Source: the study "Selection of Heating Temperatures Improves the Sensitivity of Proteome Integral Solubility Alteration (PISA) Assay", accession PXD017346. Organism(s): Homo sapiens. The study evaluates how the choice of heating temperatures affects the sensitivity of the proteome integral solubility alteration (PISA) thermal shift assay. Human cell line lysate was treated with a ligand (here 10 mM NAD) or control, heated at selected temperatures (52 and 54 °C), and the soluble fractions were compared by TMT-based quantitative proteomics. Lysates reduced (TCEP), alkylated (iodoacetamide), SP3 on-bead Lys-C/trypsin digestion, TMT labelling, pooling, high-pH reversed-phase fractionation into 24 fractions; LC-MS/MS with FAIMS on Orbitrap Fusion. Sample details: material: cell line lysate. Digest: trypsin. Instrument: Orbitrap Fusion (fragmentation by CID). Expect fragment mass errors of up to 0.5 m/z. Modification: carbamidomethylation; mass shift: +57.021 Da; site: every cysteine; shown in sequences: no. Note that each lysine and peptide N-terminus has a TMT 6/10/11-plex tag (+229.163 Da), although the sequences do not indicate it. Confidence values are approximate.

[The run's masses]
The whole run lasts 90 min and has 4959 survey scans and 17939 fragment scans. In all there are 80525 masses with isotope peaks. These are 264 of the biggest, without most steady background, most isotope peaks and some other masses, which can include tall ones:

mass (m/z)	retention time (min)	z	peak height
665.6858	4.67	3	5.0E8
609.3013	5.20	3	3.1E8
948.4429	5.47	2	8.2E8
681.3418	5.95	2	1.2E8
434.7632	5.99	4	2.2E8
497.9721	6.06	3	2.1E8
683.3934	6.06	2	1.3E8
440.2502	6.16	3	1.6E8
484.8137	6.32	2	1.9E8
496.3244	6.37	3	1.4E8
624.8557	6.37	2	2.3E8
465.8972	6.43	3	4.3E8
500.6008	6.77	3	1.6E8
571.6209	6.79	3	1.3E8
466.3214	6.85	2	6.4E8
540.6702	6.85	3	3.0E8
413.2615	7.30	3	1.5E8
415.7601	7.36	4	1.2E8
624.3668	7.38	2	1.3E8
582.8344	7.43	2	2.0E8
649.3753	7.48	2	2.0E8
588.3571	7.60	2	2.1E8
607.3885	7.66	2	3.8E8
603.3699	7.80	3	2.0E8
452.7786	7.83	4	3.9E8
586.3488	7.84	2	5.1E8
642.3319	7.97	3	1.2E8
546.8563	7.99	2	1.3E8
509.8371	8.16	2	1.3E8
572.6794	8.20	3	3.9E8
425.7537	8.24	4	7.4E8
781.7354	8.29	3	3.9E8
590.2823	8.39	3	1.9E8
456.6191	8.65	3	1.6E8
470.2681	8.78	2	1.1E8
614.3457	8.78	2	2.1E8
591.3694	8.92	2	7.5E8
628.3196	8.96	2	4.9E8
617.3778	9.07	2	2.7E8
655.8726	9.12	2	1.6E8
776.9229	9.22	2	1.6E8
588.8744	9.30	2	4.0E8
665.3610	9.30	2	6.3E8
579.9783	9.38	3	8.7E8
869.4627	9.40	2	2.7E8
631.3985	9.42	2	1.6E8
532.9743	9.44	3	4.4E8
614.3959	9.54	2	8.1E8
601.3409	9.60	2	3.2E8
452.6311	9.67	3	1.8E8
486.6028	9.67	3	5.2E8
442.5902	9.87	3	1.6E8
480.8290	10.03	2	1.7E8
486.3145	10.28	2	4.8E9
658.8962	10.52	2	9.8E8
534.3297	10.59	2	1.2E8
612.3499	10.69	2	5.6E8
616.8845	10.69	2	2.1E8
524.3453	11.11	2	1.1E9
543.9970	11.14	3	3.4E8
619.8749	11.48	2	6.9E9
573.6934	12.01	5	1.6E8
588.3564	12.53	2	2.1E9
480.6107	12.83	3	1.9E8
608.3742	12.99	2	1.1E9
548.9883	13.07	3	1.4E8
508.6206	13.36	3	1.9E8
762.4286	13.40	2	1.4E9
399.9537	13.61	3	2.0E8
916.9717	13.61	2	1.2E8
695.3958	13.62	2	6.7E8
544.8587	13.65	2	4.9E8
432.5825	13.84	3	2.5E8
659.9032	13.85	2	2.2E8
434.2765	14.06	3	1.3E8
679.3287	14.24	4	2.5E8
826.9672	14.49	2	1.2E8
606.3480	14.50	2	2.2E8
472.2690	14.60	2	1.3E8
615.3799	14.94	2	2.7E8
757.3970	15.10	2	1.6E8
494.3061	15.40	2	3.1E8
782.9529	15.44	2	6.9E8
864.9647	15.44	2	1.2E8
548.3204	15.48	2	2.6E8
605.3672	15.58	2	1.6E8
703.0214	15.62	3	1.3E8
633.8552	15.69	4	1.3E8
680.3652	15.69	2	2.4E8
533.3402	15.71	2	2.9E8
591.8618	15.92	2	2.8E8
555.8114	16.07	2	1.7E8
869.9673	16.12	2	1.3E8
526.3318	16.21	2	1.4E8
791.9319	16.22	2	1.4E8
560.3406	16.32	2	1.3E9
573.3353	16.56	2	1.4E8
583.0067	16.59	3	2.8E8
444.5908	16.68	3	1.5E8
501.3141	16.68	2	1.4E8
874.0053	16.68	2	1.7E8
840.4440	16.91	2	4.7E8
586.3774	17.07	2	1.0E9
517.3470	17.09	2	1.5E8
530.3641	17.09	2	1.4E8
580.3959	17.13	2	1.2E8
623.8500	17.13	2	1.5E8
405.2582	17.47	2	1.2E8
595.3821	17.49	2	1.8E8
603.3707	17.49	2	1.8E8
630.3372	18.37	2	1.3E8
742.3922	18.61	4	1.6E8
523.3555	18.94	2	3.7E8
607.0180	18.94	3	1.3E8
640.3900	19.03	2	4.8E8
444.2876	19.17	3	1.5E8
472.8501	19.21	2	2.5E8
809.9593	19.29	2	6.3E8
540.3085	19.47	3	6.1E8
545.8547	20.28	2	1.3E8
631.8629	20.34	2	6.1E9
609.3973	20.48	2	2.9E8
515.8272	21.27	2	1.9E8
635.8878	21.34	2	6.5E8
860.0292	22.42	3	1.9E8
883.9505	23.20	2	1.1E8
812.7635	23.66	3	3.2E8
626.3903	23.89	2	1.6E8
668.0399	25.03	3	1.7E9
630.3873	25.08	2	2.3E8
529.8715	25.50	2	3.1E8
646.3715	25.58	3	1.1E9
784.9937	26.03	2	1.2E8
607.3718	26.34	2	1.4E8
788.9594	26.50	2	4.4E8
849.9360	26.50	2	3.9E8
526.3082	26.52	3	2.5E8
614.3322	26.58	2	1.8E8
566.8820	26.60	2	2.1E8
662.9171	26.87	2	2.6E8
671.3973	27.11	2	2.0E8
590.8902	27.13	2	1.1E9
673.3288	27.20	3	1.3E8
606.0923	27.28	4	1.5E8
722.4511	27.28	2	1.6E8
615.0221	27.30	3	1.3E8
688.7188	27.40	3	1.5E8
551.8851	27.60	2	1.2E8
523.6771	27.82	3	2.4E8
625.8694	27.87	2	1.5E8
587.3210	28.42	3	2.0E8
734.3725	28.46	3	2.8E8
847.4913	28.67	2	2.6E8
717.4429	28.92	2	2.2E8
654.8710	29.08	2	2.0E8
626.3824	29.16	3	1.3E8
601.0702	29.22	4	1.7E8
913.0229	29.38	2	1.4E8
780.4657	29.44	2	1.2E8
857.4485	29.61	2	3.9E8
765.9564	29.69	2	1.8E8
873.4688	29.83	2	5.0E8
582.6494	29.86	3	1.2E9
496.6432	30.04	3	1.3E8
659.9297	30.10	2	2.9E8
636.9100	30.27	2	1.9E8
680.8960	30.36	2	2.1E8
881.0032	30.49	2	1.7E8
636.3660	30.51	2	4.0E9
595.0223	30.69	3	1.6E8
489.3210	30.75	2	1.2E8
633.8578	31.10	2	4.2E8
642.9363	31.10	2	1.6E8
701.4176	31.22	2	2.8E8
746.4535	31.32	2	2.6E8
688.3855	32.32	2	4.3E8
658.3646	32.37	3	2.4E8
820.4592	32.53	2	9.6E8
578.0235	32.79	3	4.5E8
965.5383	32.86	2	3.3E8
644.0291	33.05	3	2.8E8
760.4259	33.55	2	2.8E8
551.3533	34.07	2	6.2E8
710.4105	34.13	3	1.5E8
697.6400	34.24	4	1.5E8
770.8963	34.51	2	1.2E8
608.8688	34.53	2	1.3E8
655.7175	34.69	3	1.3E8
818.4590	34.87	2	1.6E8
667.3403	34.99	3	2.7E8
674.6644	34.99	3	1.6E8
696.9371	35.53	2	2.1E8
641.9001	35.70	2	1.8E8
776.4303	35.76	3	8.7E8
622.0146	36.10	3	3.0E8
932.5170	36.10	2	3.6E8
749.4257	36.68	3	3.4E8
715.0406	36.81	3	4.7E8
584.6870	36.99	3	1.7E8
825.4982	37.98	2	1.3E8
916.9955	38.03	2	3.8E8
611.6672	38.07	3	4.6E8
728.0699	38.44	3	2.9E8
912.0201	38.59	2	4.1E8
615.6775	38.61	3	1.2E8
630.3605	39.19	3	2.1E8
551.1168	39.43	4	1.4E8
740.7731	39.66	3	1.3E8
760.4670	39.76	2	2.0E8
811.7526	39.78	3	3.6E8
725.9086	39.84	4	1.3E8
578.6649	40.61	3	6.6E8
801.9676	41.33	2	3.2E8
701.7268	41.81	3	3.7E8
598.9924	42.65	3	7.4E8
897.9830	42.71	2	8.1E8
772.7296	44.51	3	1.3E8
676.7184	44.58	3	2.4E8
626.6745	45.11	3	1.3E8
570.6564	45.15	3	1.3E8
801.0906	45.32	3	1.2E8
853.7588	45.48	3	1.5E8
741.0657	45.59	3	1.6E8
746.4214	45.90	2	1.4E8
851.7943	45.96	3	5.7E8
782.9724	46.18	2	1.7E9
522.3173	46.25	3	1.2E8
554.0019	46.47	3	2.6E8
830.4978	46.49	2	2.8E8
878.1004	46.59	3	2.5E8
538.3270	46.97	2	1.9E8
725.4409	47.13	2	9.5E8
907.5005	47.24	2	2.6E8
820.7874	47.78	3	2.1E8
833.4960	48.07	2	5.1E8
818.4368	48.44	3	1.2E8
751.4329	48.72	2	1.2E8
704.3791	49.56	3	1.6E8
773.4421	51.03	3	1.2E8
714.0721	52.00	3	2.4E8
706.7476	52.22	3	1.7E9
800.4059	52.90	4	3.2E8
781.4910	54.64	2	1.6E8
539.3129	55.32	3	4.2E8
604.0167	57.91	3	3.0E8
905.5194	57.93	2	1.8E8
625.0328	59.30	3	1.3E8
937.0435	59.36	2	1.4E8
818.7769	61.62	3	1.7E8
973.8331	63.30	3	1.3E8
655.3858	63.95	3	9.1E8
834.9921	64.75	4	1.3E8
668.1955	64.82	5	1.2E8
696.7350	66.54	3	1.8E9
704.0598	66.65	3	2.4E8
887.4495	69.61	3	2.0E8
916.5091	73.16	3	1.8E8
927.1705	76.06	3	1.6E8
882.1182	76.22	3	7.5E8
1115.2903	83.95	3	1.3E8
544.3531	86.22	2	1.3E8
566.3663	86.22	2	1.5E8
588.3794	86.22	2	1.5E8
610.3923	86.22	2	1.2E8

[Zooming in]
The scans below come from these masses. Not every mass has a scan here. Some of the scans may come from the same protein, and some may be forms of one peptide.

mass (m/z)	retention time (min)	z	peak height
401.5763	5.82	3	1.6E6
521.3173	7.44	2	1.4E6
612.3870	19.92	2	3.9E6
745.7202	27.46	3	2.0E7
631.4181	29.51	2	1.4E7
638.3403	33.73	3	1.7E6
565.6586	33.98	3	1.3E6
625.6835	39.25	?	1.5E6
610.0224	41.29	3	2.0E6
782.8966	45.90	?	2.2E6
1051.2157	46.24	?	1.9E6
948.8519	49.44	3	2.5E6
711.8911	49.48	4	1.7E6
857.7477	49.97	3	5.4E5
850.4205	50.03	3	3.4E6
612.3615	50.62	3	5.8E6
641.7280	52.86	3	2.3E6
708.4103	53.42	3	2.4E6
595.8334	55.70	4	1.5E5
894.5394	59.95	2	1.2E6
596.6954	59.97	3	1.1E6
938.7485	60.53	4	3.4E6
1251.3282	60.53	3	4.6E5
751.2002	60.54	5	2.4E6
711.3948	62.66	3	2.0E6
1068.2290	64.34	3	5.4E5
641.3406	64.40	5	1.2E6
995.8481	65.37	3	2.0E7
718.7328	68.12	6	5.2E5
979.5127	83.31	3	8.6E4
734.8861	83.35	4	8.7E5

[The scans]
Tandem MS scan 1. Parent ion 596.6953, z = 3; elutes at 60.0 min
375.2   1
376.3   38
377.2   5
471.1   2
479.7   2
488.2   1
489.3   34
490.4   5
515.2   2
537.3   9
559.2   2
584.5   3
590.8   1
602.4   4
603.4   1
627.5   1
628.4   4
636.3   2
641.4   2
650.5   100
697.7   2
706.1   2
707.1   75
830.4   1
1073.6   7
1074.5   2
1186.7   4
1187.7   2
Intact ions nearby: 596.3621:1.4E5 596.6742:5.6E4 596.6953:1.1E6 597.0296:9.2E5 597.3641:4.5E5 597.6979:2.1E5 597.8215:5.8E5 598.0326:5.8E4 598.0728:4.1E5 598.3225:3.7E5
Plausible peptides:
* EGVIGCLDLILK (confidence 99%)
Protein: Cytoskeleton-associated protein 5 (CKAP5, Q14008)
Labelled peaks:
376.3 y1
377.2 y1 isotope
489.3 y2
490.4 y2 isotope
537.3 b8^2+
584.5 y3-18
602.4 y3
603.4 y3 isotope
628.4 b4
641.4 b10-18^2+
650.5 b10^2+
707.1 b11^2+
1073.6 b8
1074.5 b8 isotope
1186.7 b9
1187.7 b9 isotope

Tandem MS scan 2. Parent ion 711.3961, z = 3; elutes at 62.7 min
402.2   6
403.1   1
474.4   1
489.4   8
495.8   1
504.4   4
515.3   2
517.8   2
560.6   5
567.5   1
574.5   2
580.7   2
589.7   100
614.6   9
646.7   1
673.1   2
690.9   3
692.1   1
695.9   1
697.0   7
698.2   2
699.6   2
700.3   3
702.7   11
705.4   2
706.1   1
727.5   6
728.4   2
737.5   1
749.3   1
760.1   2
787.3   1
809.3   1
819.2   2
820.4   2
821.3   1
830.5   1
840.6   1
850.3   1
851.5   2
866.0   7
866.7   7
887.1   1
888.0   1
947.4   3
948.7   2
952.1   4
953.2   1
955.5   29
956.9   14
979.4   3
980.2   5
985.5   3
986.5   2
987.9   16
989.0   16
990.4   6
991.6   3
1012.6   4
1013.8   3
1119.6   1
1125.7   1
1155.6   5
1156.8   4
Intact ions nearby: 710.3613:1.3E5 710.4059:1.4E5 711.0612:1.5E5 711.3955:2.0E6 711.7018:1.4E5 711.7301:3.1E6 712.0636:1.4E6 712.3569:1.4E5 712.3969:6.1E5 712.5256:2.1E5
Plausible peptides: unknown

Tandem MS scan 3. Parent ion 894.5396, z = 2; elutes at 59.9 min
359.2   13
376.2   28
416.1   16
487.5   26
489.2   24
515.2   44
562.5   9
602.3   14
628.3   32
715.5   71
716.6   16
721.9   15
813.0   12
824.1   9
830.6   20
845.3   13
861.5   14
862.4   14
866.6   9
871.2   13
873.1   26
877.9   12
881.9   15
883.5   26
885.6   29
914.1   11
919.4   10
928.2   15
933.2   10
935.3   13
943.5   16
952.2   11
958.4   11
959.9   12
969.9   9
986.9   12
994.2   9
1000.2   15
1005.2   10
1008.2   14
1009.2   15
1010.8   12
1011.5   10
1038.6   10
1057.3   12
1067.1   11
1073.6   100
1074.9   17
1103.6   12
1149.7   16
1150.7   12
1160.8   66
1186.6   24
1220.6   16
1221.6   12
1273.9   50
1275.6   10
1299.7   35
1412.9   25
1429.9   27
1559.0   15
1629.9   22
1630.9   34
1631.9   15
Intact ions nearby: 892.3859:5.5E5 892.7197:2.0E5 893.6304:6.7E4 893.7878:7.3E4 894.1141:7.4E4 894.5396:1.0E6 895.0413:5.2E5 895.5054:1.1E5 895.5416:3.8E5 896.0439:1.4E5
The same neutral mass as scan 1, at another charge and at about the same time. Recurring here: that scan's b4, b8, b9, y1, y2 and y3.
Plausible peptides:
* EGVIGCLDLILK (confidence 99%)
Protein: Cytoskeleton-associated protein 5 (CKAP5, Q14008)
Labelled peaks:
359.2 b1
376.2 y1
416.1 b2
487.5 a3
489.2 y2
515.2 b3
602.3 y3
628.3 b4
715.5 y4
716.6 y4 isotope
830.6 y5
845.3 b6
885.6 p-18^2+
943.5 y6
958.4 b7
1073.6 b8
1103.6 y7
1160.8 y8
1186.6 b9
1273.9 y9
1299.7 b10
1412.9 b11
1429.9 y11

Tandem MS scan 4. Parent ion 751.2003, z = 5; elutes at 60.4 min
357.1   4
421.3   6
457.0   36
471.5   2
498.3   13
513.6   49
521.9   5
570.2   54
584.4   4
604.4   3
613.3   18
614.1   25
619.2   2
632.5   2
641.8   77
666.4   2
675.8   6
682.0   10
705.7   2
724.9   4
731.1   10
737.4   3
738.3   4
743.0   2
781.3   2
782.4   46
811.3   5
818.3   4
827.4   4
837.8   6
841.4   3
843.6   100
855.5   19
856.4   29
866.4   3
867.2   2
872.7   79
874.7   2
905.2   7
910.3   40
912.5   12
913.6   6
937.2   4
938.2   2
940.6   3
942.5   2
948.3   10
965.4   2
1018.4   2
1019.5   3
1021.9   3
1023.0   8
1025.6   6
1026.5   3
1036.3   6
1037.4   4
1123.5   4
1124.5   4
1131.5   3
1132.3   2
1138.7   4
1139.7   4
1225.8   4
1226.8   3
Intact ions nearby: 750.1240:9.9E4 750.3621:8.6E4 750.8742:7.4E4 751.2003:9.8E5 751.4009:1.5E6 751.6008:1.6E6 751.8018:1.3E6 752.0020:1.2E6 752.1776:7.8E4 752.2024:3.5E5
Plausible peptides:
* LAGLEQAILSPGQNSGNYFAPIPLEDHAENK (confidence 99%)
Protein: Eukaryotic translation initiation factor 4E transporter (EIF4ENIF1, Q9NRA8)
Labelled peaks:
457.0 b7^2+
471.5 b3
513.6 b8^2+
584.4 b4
613.3 b10^2+
619.2 y3
641.8 y9^2+
827.4 y5
841.4 b6
855.5 y13^2+ or b15^2+
912.5 b7
913.6 b7 isotope
940.6 b17^2+
942.5 y6
1025.6 b8
1026.5 b8 isotope
1138.7 b9
1225.8 b10
1226.8 b10 isotope

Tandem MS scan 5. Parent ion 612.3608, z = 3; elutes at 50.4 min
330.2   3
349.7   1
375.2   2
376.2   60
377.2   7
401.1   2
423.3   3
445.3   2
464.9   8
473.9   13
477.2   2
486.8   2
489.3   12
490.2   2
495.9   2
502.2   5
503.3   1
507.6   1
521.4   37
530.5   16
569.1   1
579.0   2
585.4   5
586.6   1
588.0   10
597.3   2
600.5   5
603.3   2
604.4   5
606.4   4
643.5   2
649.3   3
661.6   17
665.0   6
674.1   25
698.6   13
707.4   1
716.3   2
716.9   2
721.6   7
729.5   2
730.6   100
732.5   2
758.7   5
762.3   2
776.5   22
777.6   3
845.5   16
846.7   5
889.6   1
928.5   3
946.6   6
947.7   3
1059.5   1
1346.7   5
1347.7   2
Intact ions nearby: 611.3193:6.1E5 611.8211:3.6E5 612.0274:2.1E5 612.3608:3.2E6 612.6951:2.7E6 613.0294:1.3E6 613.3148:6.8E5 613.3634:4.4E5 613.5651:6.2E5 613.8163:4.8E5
Plausible peptides:
* AGNILFTLDGDIK (confidence 99%)
Protein: STE20-like serine/threonine-protein kinase (SLK, Q9H2G2)
Labelled peaks:
330.2 a2
376.2 y1
377.2 y1 isotope
423.3 b6^2+
464.9 b7-18^2+
473.9 b7^2+
489.3 y2
490.2 y2 isotope
521.4 b8-18^2+
530.5 b8^2+
579.0 b9-18^2+
585.4 b4
588.0 b9^2+
604.4 y3
606.4 p-18^3+
661.6 y4
665.0 b11-18^2+
674.1 b11^2+
698.6 b5
721.6 b12-18^2+
730.6 b12^2+
776.5 y5
777.6 y5 isotope
845.5 b6
846.7 b6 isotope
928.5 b7-18
946.6 b7
947.7 b7 isotope
1346.7 b11
1347.7 b11 isotope

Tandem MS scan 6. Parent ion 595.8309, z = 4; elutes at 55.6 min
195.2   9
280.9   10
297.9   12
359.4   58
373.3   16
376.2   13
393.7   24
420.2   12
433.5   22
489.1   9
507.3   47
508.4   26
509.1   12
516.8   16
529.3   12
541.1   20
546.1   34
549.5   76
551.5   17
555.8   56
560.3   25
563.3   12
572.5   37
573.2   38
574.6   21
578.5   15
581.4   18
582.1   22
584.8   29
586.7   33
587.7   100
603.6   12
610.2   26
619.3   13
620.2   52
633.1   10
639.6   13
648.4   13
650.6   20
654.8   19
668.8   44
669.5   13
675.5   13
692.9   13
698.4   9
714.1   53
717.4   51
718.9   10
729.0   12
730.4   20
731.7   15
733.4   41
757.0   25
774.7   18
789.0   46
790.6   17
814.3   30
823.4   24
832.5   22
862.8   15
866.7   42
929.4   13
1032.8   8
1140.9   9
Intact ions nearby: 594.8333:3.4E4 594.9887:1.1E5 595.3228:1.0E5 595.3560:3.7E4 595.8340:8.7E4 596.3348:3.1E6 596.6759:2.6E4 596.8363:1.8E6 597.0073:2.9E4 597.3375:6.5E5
Plausible peptides:
* DFQPVLHLVALNSPLSGGMR (confidence 99%)
Protein: Collagen alpha-1(XVIII) chain (COL18A1, P39060)
Labelled peaks:
359.4 y7^2+ or b4^2+
420.2 y4
507.3 y5
587.7 y17^3+
620.2 y6 or b3
675.5 b10^2+
717.4 y7 or b4
789.0 b12^2+
832.5 y16^2+ or b13^2+

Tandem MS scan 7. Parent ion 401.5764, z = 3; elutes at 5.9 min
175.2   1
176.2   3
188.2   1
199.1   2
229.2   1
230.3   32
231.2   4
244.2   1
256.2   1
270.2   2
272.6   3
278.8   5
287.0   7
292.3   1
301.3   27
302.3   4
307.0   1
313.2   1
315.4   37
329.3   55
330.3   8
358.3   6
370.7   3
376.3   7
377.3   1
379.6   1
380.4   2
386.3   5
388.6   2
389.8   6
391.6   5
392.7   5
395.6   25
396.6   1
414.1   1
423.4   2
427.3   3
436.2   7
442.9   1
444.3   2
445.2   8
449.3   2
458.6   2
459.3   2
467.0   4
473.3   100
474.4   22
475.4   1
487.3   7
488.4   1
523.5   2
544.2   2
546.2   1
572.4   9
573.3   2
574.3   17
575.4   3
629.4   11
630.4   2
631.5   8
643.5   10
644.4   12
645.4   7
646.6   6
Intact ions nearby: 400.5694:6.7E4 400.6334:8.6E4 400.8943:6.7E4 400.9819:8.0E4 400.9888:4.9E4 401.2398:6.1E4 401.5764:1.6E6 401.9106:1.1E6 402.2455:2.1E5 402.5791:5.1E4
Plausible peptides:
* QSEGLT(-h2o)K (confidence 90%)
Protein: B-cell receptor-associated protein 31 (BCAP31, P51572)
Labelled peaks:
230.3 y2^2+
315.4 y4^2+
376.3 y1
377.3 y1 isotope
395.6 p-18^3+
427.3 b2-18
445.2 b2
572.4 y3
573.3 y3 isotope
574.3 b3
575.4 b3 isotope
629.4 y4
630.4 y4 isotope
631.5 b4

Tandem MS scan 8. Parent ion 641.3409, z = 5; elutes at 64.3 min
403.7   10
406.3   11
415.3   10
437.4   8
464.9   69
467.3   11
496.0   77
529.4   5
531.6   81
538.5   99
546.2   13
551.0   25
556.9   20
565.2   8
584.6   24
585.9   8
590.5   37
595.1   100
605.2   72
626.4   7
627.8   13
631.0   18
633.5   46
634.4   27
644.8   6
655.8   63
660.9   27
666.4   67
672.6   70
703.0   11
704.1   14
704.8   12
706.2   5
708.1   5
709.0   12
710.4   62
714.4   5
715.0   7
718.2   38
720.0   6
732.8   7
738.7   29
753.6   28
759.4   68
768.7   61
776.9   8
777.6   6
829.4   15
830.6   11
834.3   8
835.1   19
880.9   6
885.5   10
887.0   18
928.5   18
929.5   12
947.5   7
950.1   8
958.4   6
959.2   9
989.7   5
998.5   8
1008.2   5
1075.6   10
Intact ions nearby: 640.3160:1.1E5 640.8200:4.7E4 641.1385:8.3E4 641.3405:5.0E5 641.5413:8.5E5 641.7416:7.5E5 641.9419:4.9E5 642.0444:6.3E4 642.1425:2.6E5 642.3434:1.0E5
Plausible peptides:
* TNTPADVFIVFTDNETFAGGVHPAIALR (confidence 99%)
Protein: RNA-binding protein RO60 (RO60, P10155)
Labelled peaks:
467.3 y9^2+
496.0 y10^2+
531.6 y11^2+
546.2 b3
556.9 y16^3+
590.5 y17^3+
626.4 b4-17
672.6 y19^3+
710.4 y20^3+
714.4 b5
720.0 y14^2+
759.4 y7-18 or y21^3+
776.9 y15^2+
777.6 y7
829.4 b6
834.3 y16^2+
928.5 b7
929.5 b7 isotope
947.5 b15^2+
1008.2 y19^2+
1075.6 b8

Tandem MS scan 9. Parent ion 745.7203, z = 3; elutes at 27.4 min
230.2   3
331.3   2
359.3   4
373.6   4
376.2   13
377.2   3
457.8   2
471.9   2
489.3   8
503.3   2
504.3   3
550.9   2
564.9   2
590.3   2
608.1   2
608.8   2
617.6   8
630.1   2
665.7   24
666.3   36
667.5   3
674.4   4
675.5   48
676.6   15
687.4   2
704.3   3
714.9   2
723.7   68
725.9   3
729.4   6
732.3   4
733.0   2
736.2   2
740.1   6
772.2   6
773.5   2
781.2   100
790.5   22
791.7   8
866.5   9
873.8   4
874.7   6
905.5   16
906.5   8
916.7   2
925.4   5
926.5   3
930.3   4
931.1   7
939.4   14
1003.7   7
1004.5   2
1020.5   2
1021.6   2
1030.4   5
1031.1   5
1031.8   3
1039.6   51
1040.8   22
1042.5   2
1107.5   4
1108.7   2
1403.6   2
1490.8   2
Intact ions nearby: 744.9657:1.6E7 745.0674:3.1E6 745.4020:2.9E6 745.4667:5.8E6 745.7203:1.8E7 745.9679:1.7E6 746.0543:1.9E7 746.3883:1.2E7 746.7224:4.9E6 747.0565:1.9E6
Plausible peptides:
* EGSSRPVWSDDDWLK (confidence 99%)
Protein: Peptidyl-prolyl cis-trans isomerase E (PPIE, Q9UNP9)
Labelled peaks:
373.6 b5^2+
376.2 y1
377.2 y1 isotope
471.9 b7^2+
489.3 y2
503.3 b3
590.3 b4
665.7 b10^2+
675.5 y3
676.6 y3 isotope
723.7 b11^2+
729.4 b5-17
781.2 b12^2+
790.5 y4
905.5 y5
906.5 y5 isotope
939.4 y14^2+
1107.5 y7
1108.7 y7 isotope

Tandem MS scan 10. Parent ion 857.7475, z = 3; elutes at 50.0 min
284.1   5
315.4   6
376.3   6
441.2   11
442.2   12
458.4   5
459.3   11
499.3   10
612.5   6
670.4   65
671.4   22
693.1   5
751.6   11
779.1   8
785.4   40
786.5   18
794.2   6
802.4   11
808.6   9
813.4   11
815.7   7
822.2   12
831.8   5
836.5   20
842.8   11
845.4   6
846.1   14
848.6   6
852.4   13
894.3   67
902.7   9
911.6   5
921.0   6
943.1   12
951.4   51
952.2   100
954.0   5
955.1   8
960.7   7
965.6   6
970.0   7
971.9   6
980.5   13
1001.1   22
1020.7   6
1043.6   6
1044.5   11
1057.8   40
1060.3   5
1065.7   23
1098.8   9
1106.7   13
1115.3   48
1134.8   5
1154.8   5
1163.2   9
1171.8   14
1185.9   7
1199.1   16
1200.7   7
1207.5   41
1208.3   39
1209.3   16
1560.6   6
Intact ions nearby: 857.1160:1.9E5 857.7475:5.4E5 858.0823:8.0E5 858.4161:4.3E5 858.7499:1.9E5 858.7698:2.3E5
Plausible peptides:
* IVGIGYNGMPNGCSDDVLPWR with a sodium ion in place of a proton (+21.982 Da); the site is not settled (confidence 90%)
Protein: Deoxycytidylate deaminase (DCTD, P32321)
Labelled peaks:
315.4 a1
441.2 y3-17
442.2 b2
458.4 y3
499.3 b3
612.5 b4
670.4 y5
671.4 y5 isotope
693.1 b12-18^2+
785.4 y6
786.5 y6 isotope
813.4 y14^2+
894.3 b15^2+
951.4 b16^2+
952.2 y16^2+
980.5 y17^2+
1001.1 b17^2+
1057.8 b18^2+
1065.7 y19^2+
1115.3 y20^2+
1134.8 b9
1199.1 b20^2+

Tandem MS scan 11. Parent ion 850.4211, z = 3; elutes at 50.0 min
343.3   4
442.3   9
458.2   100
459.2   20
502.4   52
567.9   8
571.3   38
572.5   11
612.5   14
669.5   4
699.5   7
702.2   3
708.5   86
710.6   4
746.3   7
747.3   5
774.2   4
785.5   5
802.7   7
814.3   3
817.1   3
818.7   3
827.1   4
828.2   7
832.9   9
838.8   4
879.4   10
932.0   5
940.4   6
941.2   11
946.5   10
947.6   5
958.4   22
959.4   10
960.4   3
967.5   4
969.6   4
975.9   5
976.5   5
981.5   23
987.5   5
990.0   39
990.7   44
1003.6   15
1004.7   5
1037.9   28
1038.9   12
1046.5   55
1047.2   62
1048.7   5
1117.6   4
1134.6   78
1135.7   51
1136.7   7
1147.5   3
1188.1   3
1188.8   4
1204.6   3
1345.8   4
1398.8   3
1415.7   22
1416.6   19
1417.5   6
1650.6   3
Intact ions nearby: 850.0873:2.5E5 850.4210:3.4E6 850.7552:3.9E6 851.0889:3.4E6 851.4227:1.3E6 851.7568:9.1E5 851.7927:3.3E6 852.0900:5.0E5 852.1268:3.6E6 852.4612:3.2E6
Against scan 10, the neutral mass is about 21.98 Da lighter. Recurring here: that scan's b2, b4, b9, y3 and y6. Moved by the same mass, divided by the ion's charge: that scan's b17^2+ to 990.0, b18^2+ to 1046.5, b20^2+ to 1188.1, y16^2+ to 941.2.
Plausible peptides:
* IVGIGYNGMPNGCSDDVLPWR (confidence 99%)
Protein: Deoxycytidylate deaminase (DCTD, P32321)
Labelled peaks:
343.3 b1
442.3 b2
458.2 y3
459.2 y3 isotope
502.4 b8^2+
571.3 y4
572.5 y4 isotope
612.5 b4
669.5 b5
708.5 y12^2+
785.5 y6
941.2 y16^2+
946.5 b7
947.6 b7 isotope
987.5 y8
990.0 b17^2+
1003.6 b8
1004.7 b8 isotope
1037.9 b18-18^2+ or b18-17^2+
1046.5 b18^2+
1117.6 b9-17
1134.6 b9
1135.7 b9 isotope
1147.5 y9
1188.1 b20^2+
1204.6 y10
1345.8 b11
1415.7 y12
1416.6 y12 isotope

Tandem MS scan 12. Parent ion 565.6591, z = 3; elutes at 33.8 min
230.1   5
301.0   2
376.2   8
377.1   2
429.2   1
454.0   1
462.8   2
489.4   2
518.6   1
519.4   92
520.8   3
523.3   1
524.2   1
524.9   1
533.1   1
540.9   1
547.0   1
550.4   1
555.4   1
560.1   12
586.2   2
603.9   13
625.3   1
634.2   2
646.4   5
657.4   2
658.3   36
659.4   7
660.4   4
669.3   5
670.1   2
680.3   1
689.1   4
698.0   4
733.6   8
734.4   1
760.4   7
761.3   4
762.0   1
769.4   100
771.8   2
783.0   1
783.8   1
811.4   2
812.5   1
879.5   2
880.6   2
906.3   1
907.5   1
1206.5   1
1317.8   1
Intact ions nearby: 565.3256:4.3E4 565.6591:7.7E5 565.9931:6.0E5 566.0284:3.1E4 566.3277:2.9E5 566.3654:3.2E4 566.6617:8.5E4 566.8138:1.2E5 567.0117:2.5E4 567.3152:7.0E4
Plausible peptides: no reliable match

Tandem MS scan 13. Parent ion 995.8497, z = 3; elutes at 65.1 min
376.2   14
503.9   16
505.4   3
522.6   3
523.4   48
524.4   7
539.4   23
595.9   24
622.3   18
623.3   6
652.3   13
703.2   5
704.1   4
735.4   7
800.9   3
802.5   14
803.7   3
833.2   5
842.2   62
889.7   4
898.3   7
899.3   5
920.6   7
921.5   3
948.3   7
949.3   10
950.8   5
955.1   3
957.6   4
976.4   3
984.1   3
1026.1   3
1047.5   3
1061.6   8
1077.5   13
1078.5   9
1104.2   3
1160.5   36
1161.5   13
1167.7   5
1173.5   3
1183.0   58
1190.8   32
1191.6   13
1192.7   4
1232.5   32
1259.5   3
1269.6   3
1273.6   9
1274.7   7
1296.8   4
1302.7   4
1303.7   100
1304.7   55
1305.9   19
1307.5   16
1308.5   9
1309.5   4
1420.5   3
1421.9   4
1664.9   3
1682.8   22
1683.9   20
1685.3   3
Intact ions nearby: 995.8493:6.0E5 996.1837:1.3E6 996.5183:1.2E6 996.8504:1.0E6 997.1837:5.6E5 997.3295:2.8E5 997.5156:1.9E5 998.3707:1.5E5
Plausible peptides:
* VADGMVFGALLPCEECSGQLVFK (confidence 99%)
Protein: Poly [ADP-ribose] polymerase 1 (PARP1, P09874)
Labelled peaks:
376.2 y1
503.9 b8^2+
523.4 y2
524.4 y2 isotope
539.4 b9^2+
595.9 b10^2+
622.3 y3
623.3 y3 isotope
652.3 b11^2+
703.2 b5
735.4 y4
802.5 b6
803.7 b6 isotope
842.2 y12^2+
898.3 y13^2+
920.6 y6
949.3 b7
955.1 y14^2+
1077.5 b9
1078.5 b9 isotope
1167.7 y8
1183.0 b20^2+
1190.8 b10
1191.6 b10 isotope
1232.5 b21^2+
1303.7 b11
1304.7 b11 isotope
1682.8 y12
1683.9 y12 isotope

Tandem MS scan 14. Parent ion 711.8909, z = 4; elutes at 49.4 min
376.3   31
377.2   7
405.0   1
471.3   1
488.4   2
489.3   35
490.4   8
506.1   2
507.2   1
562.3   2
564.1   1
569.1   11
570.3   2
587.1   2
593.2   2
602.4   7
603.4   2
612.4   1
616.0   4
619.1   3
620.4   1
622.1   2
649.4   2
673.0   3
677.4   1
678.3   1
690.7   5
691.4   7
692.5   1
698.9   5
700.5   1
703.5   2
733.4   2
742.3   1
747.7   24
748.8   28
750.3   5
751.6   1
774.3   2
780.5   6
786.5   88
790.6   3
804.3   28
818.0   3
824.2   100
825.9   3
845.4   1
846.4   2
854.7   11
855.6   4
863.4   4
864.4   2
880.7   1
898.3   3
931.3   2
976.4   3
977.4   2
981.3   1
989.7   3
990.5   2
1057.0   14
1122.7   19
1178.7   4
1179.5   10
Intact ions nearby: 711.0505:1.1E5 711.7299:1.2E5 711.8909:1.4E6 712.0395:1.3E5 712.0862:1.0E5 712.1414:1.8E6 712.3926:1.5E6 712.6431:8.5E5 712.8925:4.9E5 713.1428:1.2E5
Plausible peptides:
* CIAVHPTQPFILTSSDDMLIK (confidence 99%)
Protein: Coatomer subunit beta' (COPB2, P35606)
Labelled peaks:
376.3 y1
377.2 y1 isotope
489.3 y2
490.4 y2 isotope
569.1 b8^2+ or y8^2+
602.4 y3
603.4 y3 isotope
747.7 b11^2+
804.3 b12^2+
854.7 b13^2+
898.3 b14^2+
1178.7 b19^2+

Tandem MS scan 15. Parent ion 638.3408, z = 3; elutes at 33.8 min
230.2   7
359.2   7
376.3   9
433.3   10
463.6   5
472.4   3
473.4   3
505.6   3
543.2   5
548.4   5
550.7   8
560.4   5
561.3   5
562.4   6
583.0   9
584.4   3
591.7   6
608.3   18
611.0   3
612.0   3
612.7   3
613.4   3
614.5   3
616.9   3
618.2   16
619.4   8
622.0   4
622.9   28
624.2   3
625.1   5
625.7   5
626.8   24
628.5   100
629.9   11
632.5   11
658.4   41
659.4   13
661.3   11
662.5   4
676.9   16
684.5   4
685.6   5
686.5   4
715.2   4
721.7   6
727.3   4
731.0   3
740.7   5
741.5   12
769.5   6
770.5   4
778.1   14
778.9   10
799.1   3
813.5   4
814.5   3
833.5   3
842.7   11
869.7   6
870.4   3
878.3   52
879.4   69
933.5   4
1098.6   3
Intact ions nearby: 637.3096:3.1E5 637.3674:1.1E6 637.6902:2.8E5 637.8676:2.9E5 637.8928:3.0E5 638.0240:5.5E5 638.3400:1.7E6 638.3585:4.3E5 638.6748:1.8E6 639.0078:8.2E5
Plausible peptides:
* EIADGLCLEVEGK with a sodium ion in place of a proton (+21.982 Da); the site is not settled (confidence 90%)
Protein: Translationally-controlled tumor protein (TPT1, P13693)
Labelled peaks:
376.3 y1
433.3 y2
472.4 b2
562.4 y3
626.8 b9^2+
628.5 y9^2+
632.5 p-18^3+
658.4 b4
659.4 b4 isotope
661.3 y4
778.1 y12^2+

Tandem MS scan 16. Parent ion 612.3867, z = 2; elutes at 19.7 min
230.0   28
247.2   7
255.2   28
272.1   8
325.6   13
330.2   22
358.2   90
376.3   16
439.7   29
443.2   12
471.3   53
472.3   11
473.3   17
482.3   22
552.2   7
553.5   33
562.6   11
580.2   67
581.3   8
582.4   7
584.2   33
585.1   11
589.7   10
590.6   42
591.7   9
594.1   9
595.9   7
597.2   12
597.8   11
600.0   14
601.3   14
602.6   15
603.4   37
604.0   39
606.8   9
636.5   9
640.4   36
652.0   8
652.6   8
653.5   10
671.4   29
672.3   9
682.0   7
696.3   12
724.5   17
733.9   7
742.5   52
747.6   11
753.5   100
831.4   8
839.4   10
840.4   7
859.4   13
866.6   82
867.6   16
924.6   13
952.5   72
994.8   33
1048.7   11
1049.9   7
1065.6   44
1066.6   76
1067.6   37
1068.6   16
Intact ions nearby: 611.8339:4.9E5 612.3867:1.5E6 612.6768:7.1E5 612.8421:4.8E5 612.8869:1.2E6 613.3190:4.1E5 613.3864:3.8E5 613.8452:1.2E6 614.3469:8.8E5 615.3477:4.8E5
Plausible peptides:
* QILSAPLPR (confidence 99%)
Protein: Protein timeless homolog (TIMELESS, Q9UNS1)
Labelled peaks:
255.2 y2-17
272.1 y2
330.2 a1
358.2 b1
443.2 a2
471.3 b2
472.3 b2 isotope
482.3 y4
553.5 y5
603.4 p-18^2+
640.4 y6
671.4 b4
672.3 b4 isotope
724.5 b5-18
742.5 b5
753.5 y7
839.4 b6
866.6 y8
867.6 y8 isotope
924.6 a7
952.5 b7

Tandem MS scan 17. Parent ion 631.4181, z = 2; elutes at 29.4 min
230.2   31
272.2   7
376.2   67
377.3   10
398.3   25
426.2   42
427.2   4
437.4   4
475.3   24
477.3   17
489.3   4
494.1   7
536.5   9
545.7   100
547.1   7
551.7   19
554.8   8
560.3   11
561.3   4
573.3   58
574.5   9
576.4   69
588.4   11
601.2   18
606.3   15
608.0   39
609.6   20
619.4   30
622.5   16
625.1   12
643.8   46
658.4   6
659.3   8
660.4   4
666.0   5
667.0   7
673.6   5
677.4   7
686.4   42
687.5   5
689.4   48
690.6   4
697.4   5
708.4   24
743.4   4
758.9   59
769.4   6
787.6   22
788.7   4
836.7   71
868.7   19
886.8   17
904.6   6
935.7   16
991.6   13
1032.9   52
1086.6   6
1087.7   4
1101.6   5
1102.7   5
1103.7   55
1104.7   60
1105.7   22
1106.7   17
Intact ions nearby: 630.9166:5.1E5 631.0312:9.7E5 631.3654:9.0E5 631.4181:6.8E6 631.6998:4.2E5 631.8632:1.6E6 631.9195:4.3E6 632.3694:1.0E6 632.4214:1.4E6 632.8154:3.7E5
Plausible peptides:
* PVFITVK (confidence 99%)
Protein: Prostaglandin F2 receptor negative regulator (PTGFRN, Q9P2B2)
Labelled peaks:
376.2 y1
377.3 y1 isotope
398.3 a2
426.2 b2
427.2 b2 isotope
475.3 y2
573.3 b3
576.4 y3
622.5 p-18^2+
658.4 a4
686.4 b4
687.5 b4 isotope
689.4 y4
769.4 b5-18
787.6 b5
788.7 b5 isotope
836.7 y5
935.7 y6

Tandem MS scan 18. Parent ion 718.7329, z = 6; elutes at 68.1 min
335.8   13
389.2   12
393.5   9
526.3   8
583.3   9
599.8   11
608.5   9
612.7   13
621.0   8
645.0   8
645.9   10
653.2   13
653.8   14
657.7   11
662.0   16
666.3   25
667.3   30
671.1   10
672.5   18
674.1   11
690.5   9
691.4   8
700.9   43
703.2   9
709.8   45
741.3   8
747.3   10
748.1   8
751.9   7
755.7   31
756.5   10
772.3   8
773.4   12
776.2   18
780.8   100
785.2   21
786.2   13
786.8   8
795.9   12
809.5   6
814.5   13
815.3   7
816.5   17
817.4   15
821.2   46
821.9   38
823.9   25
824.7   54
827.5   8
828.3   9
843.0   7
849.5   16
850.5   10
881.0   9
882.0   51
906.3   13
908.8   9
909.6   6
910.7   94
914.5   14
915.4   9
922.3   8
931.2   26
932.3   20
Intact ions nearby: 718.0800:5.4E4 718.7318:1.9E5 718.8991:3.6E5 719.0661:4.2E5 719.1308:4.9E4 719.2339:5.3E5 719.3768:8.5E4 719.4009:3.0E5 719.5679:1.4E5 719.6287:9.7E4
Plausible peptides:
* QGGLGPIRIPLLSDLTHQISKDYGVYLEDSGHTLR (confidence 90%)
Protein: Peroxiredoxin-4 (PRDX4, Q13162)
Labelled peaks:
389.2 y3
526.3 y4
583.3 y5
709.8 b18^3+
755.7 y13^2+
785.2 y7
786.2 y7 isotope
914.5 y8
915.4 y8 isotope
931.2 b16^2+

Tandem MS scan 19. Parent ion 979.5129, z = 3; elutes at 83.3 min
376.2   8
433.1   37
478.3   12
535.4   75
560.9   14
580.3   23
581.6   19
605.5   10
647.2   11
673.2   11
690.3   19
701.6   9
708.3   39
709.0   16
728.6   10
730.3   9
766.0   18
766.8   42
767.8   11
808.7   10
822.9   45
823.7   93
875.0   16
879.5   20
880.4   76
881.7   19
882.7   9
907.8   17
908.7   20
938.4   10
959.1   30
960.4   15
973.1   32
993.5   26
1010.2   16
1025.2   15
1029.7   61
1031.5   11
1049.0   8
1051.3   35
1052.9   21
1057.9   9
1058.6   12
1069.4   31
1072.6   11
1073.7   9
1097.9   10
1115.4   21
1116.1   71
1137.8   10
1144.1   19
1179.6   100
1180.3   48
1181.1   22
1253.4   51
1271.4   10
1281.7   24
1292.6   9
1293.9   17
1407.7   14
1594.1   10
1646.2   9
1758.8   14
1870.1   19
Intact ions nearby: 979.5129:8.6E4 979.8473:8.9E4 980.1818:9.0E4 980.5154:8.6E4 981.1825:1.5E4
Plausible peptides:
* RDLNPEDFWEIIGELGDGAFGK (confidence 99%)
Protein: STE20-like serine/threonine-protein kinase (SLK, Q9H2G2)
Labelled peaks:
376.2 y1
433.1 y2
535.4 b7^2+
580.3 y3
647.2 y11^2+
690.3 y5-18
708.3 y5
766.8 b10^2+
822.9 b11^2+
879.5 b12^2+
880.4 y7
907.8 b13^2+
993.5 y8
1049.0 b16-17^2+ or b16-18^2+
1057.9 b16^2+
1069.4 b7
1115.4 b17^2+
1179.6 y10
1292.6 y11

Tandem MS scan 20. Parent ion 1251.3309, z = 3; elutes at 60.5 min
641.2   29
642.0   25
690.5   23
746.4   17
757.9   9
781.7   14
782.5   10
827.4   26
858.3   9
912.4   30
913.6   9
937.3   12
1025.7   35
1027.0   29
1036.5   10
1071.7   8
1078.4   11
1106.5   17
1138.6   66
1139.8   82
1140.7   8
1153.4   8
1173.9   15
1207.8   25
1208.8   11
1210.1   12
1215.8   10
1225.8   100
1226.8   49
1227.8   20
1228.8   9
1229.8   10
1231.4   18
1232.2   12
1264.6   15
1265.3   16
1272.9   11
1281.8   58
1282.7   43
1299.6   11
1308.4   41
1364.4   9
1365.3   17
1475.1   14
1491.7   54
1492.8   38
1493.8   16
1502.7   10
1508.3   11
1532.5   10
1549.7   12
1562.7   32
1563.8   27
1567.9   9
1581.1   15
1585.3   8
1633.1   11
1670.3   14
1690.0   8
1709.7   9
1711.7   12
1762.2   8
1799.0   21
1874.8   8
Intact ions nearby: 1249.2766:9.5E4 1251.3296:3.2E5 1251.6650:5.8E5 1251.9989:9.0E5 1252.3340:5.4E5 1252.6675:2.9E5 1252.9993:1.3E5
Same neutral mass as scan 4, at another charge and at about the same time. Shared peaks include scan 4's b7, b8, b9, b10 and y5.
Plausible peptides:
* LAGLEQAILSPGQNSGNYFAPIPLEDHAENK (confidence 99%)
Protein: Eukaryotic translation initiation factor 4E transporter (EIF4ENIF1, Q9NRA8)
Labelled peaks:
690.5 y4
746.4 y11^2+
827.4 y5
912.4 b7
1025.7 b8
1071.7 y7
1138.6 b9
1215.8 y20^2+
1225.8 b10
1226.8 b10 isotope
1264.6 y9-17 or y21^2+
1281.8 y9
1282.7 y9 isotope
1364.4 y23^2+
1491.7 y11
1492.8 y11 isotope
1562.7 y12
1563.8 y12 isotope
1670.3 y29^2+
1709.7 y13

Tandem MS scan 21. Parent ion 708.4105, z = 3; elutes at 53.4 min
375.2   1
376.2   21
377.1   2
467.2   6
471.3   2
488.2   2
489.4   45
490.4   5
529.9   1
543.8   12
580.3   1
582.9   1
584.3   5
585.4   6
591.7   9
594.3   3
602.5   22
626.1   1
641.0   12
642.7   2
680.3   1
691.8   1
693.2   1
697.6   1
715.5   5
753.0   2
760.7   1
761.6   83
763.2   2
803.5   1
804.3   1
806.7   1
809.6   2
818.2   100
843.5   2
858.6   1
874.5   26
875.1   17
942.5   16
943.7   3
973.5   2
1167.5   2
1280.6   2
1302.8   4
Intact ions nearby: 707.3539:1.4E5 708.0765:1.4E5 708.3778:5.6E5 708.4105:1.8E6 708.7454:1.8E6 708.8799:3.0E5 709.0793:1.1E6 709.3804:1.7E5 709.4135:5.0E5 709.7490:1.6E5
Plausible peptides:
* AFEDSYPQLQLIIK (confidence 99%)
Protein: VPS35 endosomal protein-sorting factor-like (VPS35L, Q7Z3J2)
Labelled peaks:
376.2 y1
377.1 y1 isotope
489.4 y2
490.4 y2 isotope
585.4 y3-17
591.7 y8^2+
602.5 y3
641.0 b9^2+
715.5 y4
761.6 b11^2+
818.2 b12^2+
843.5 y5
874.5 b13^2+
942.5 b6
943.7 b6 isotope
1280.6 b9

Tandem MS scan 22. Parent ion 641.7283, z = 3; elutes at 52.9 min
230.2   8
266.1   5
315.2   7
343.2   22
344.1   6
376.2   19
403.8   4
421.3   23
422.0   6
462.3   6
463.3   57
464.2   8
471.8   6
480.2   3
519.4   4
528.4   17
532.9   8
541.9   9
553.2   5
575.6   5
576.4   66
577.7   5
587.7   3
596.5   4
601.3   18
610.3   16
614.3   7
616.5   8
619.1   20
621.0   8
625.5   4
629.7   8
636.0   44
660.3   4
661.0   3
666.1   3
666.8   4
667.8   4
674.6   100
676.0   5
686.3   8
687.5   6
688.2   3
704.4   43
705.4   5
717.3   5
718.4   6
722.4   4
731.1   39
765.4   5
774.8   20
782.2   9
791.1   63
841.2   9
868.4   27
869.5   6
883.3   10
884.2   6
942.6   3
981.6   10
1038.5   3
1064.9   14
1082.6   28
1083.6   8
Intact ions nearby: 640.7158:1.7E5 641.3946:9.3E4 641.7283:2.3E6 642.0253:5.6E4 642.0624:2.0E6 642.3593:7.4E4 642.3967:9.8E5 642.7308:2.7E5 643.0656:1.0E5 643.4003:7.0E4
Plausible peptides:
* IPLLSDLTHQISK (confidence 99%)
Protein: Peroxiredoxin-4 (PRDX4, Q13162)
Labelled peaks:
315.2 a1
343.2 b1
376.2 y1
421.3 y5^2+
463.3 y2
464.2 y2 isotope
471.8 y6^2+
528.4 y7^2+
541.9 b8^2+
576.4 y3
601.3 b9-18^2+
610.3 b9^2+
636.0 p-18^3+
674.6 b10^2+
704.4 y4
705.4 y4 isotope
731.1 b11^2+
774.8 b12^2+
791.1 y12^2+
868.4 b6
869.5 b6 isotope
942.6 y6
981.6 b7
1082.6 b8
1083.6 b8 isotope

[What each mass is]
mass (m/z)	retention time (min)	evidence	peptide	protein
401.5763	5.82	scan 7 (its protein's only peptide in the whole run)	QSEGLT(-h2o)K	BCAP31 (rests on one peptide)
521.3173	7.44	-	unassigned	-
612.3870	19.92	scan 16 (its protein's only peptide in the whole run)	QILSAPLPR	TIMELESS (rests on one peptide)
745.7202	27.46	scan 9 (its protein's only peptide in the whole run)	EGSSRPVWSDDDWLK	PPIE (rests on one peptide)
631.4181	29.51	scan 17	PVFITVK	PTGFRN
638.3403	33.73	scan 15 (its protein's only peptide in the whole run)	EIADGLCLEVEGK with a sodium ion in place of a proton (+21.982 Da) (unlocalised)	TPT1 (rests on one peptide)
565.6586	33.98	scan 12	unassigned	-
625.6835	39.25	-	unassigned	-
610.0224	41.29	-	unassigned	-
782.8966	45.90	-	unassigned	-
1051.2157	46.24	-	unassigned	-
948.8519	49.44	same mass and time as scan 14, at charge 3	CIAVHPTQPFILTSSDDMLIK	COPB2
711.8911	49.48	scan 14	CIAVHPTQPFILTSSDDMLIK	COPB2
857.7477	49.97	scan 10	IVGIGYNGMPNGCSDDVLPWR, carrying a sodium ion in place of a proton (+21.982 Da) at an undetermined site	DCTD
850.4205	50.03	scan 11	IVGIGYNGMPNGCSDDVLPWR	DCTD
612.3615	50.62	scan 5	AGNILFTLDGDIK	SLK
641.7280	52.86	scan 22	IPLLSDLTHQISK	PRDX4
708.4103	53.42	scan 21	AFEDSYPQLQLIIK	VPS35L
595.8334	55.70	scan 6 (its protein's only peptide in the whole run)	DFQPVLHLVALNSPLSGGMR	COL18A1 (rests on one peptide)
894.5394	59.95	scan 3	EGVIGCLDLILK	CKAP5
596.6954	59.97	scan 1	EGVIGCLDLILK	CKAP5
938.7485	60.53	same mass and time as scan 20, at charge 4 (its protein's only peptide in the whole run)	LAGLEQAILSPGQNSGNYFAPIPLEDHAENK	EIF4ENIF1 (rests on one peptide)
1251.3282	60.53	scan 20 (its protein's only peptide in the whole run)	LAGLEQAILSPGQNSGNYFAPIPLEDHAENK	EIF4ENIF1 (rests on one peptide)
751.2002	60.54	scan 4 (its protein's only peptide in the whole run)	LAGLEQAILSPGQNSGNYFAPIPLEDHAENK	EIF4ENIF1 (rests on one peptide)
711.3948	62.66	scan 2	unassigned	-
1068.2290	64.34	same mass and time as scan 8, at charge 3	TNTPADVFIVFTDNETFAGGVHPAIALR	RO60
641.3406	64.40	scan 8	TNTPADVFIVFTDNETFAGGVHPAIALR	RO60
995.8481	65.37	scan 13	VADGMVFGALLPCEECSGQLVFK	PARP1
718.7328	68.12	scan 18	QGGLGPIRIPLLSDLTHQISKDYGVYLEDSGHTLR	PRDX4
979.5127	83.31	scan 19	RDLNPEDFWEIIGELGDGAFGK	SLK
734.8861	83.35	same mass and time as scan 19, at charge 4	RDLNPEDFWEIIGELGDGAFGK	SLK

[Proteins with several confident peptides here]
- Scans 5 and 19: 2 peptides of STE20-like serine/threonine-protein kinase (SLK, Q9H2G2). These scans cover residues 26-47 and 158-170 of its 1235 residues.
- Scans 18 and 22: 2 peptides of Peroxiredoxin-4 (PRDX4, Q13162). These scans cover residues 166-200 of its 271 residues.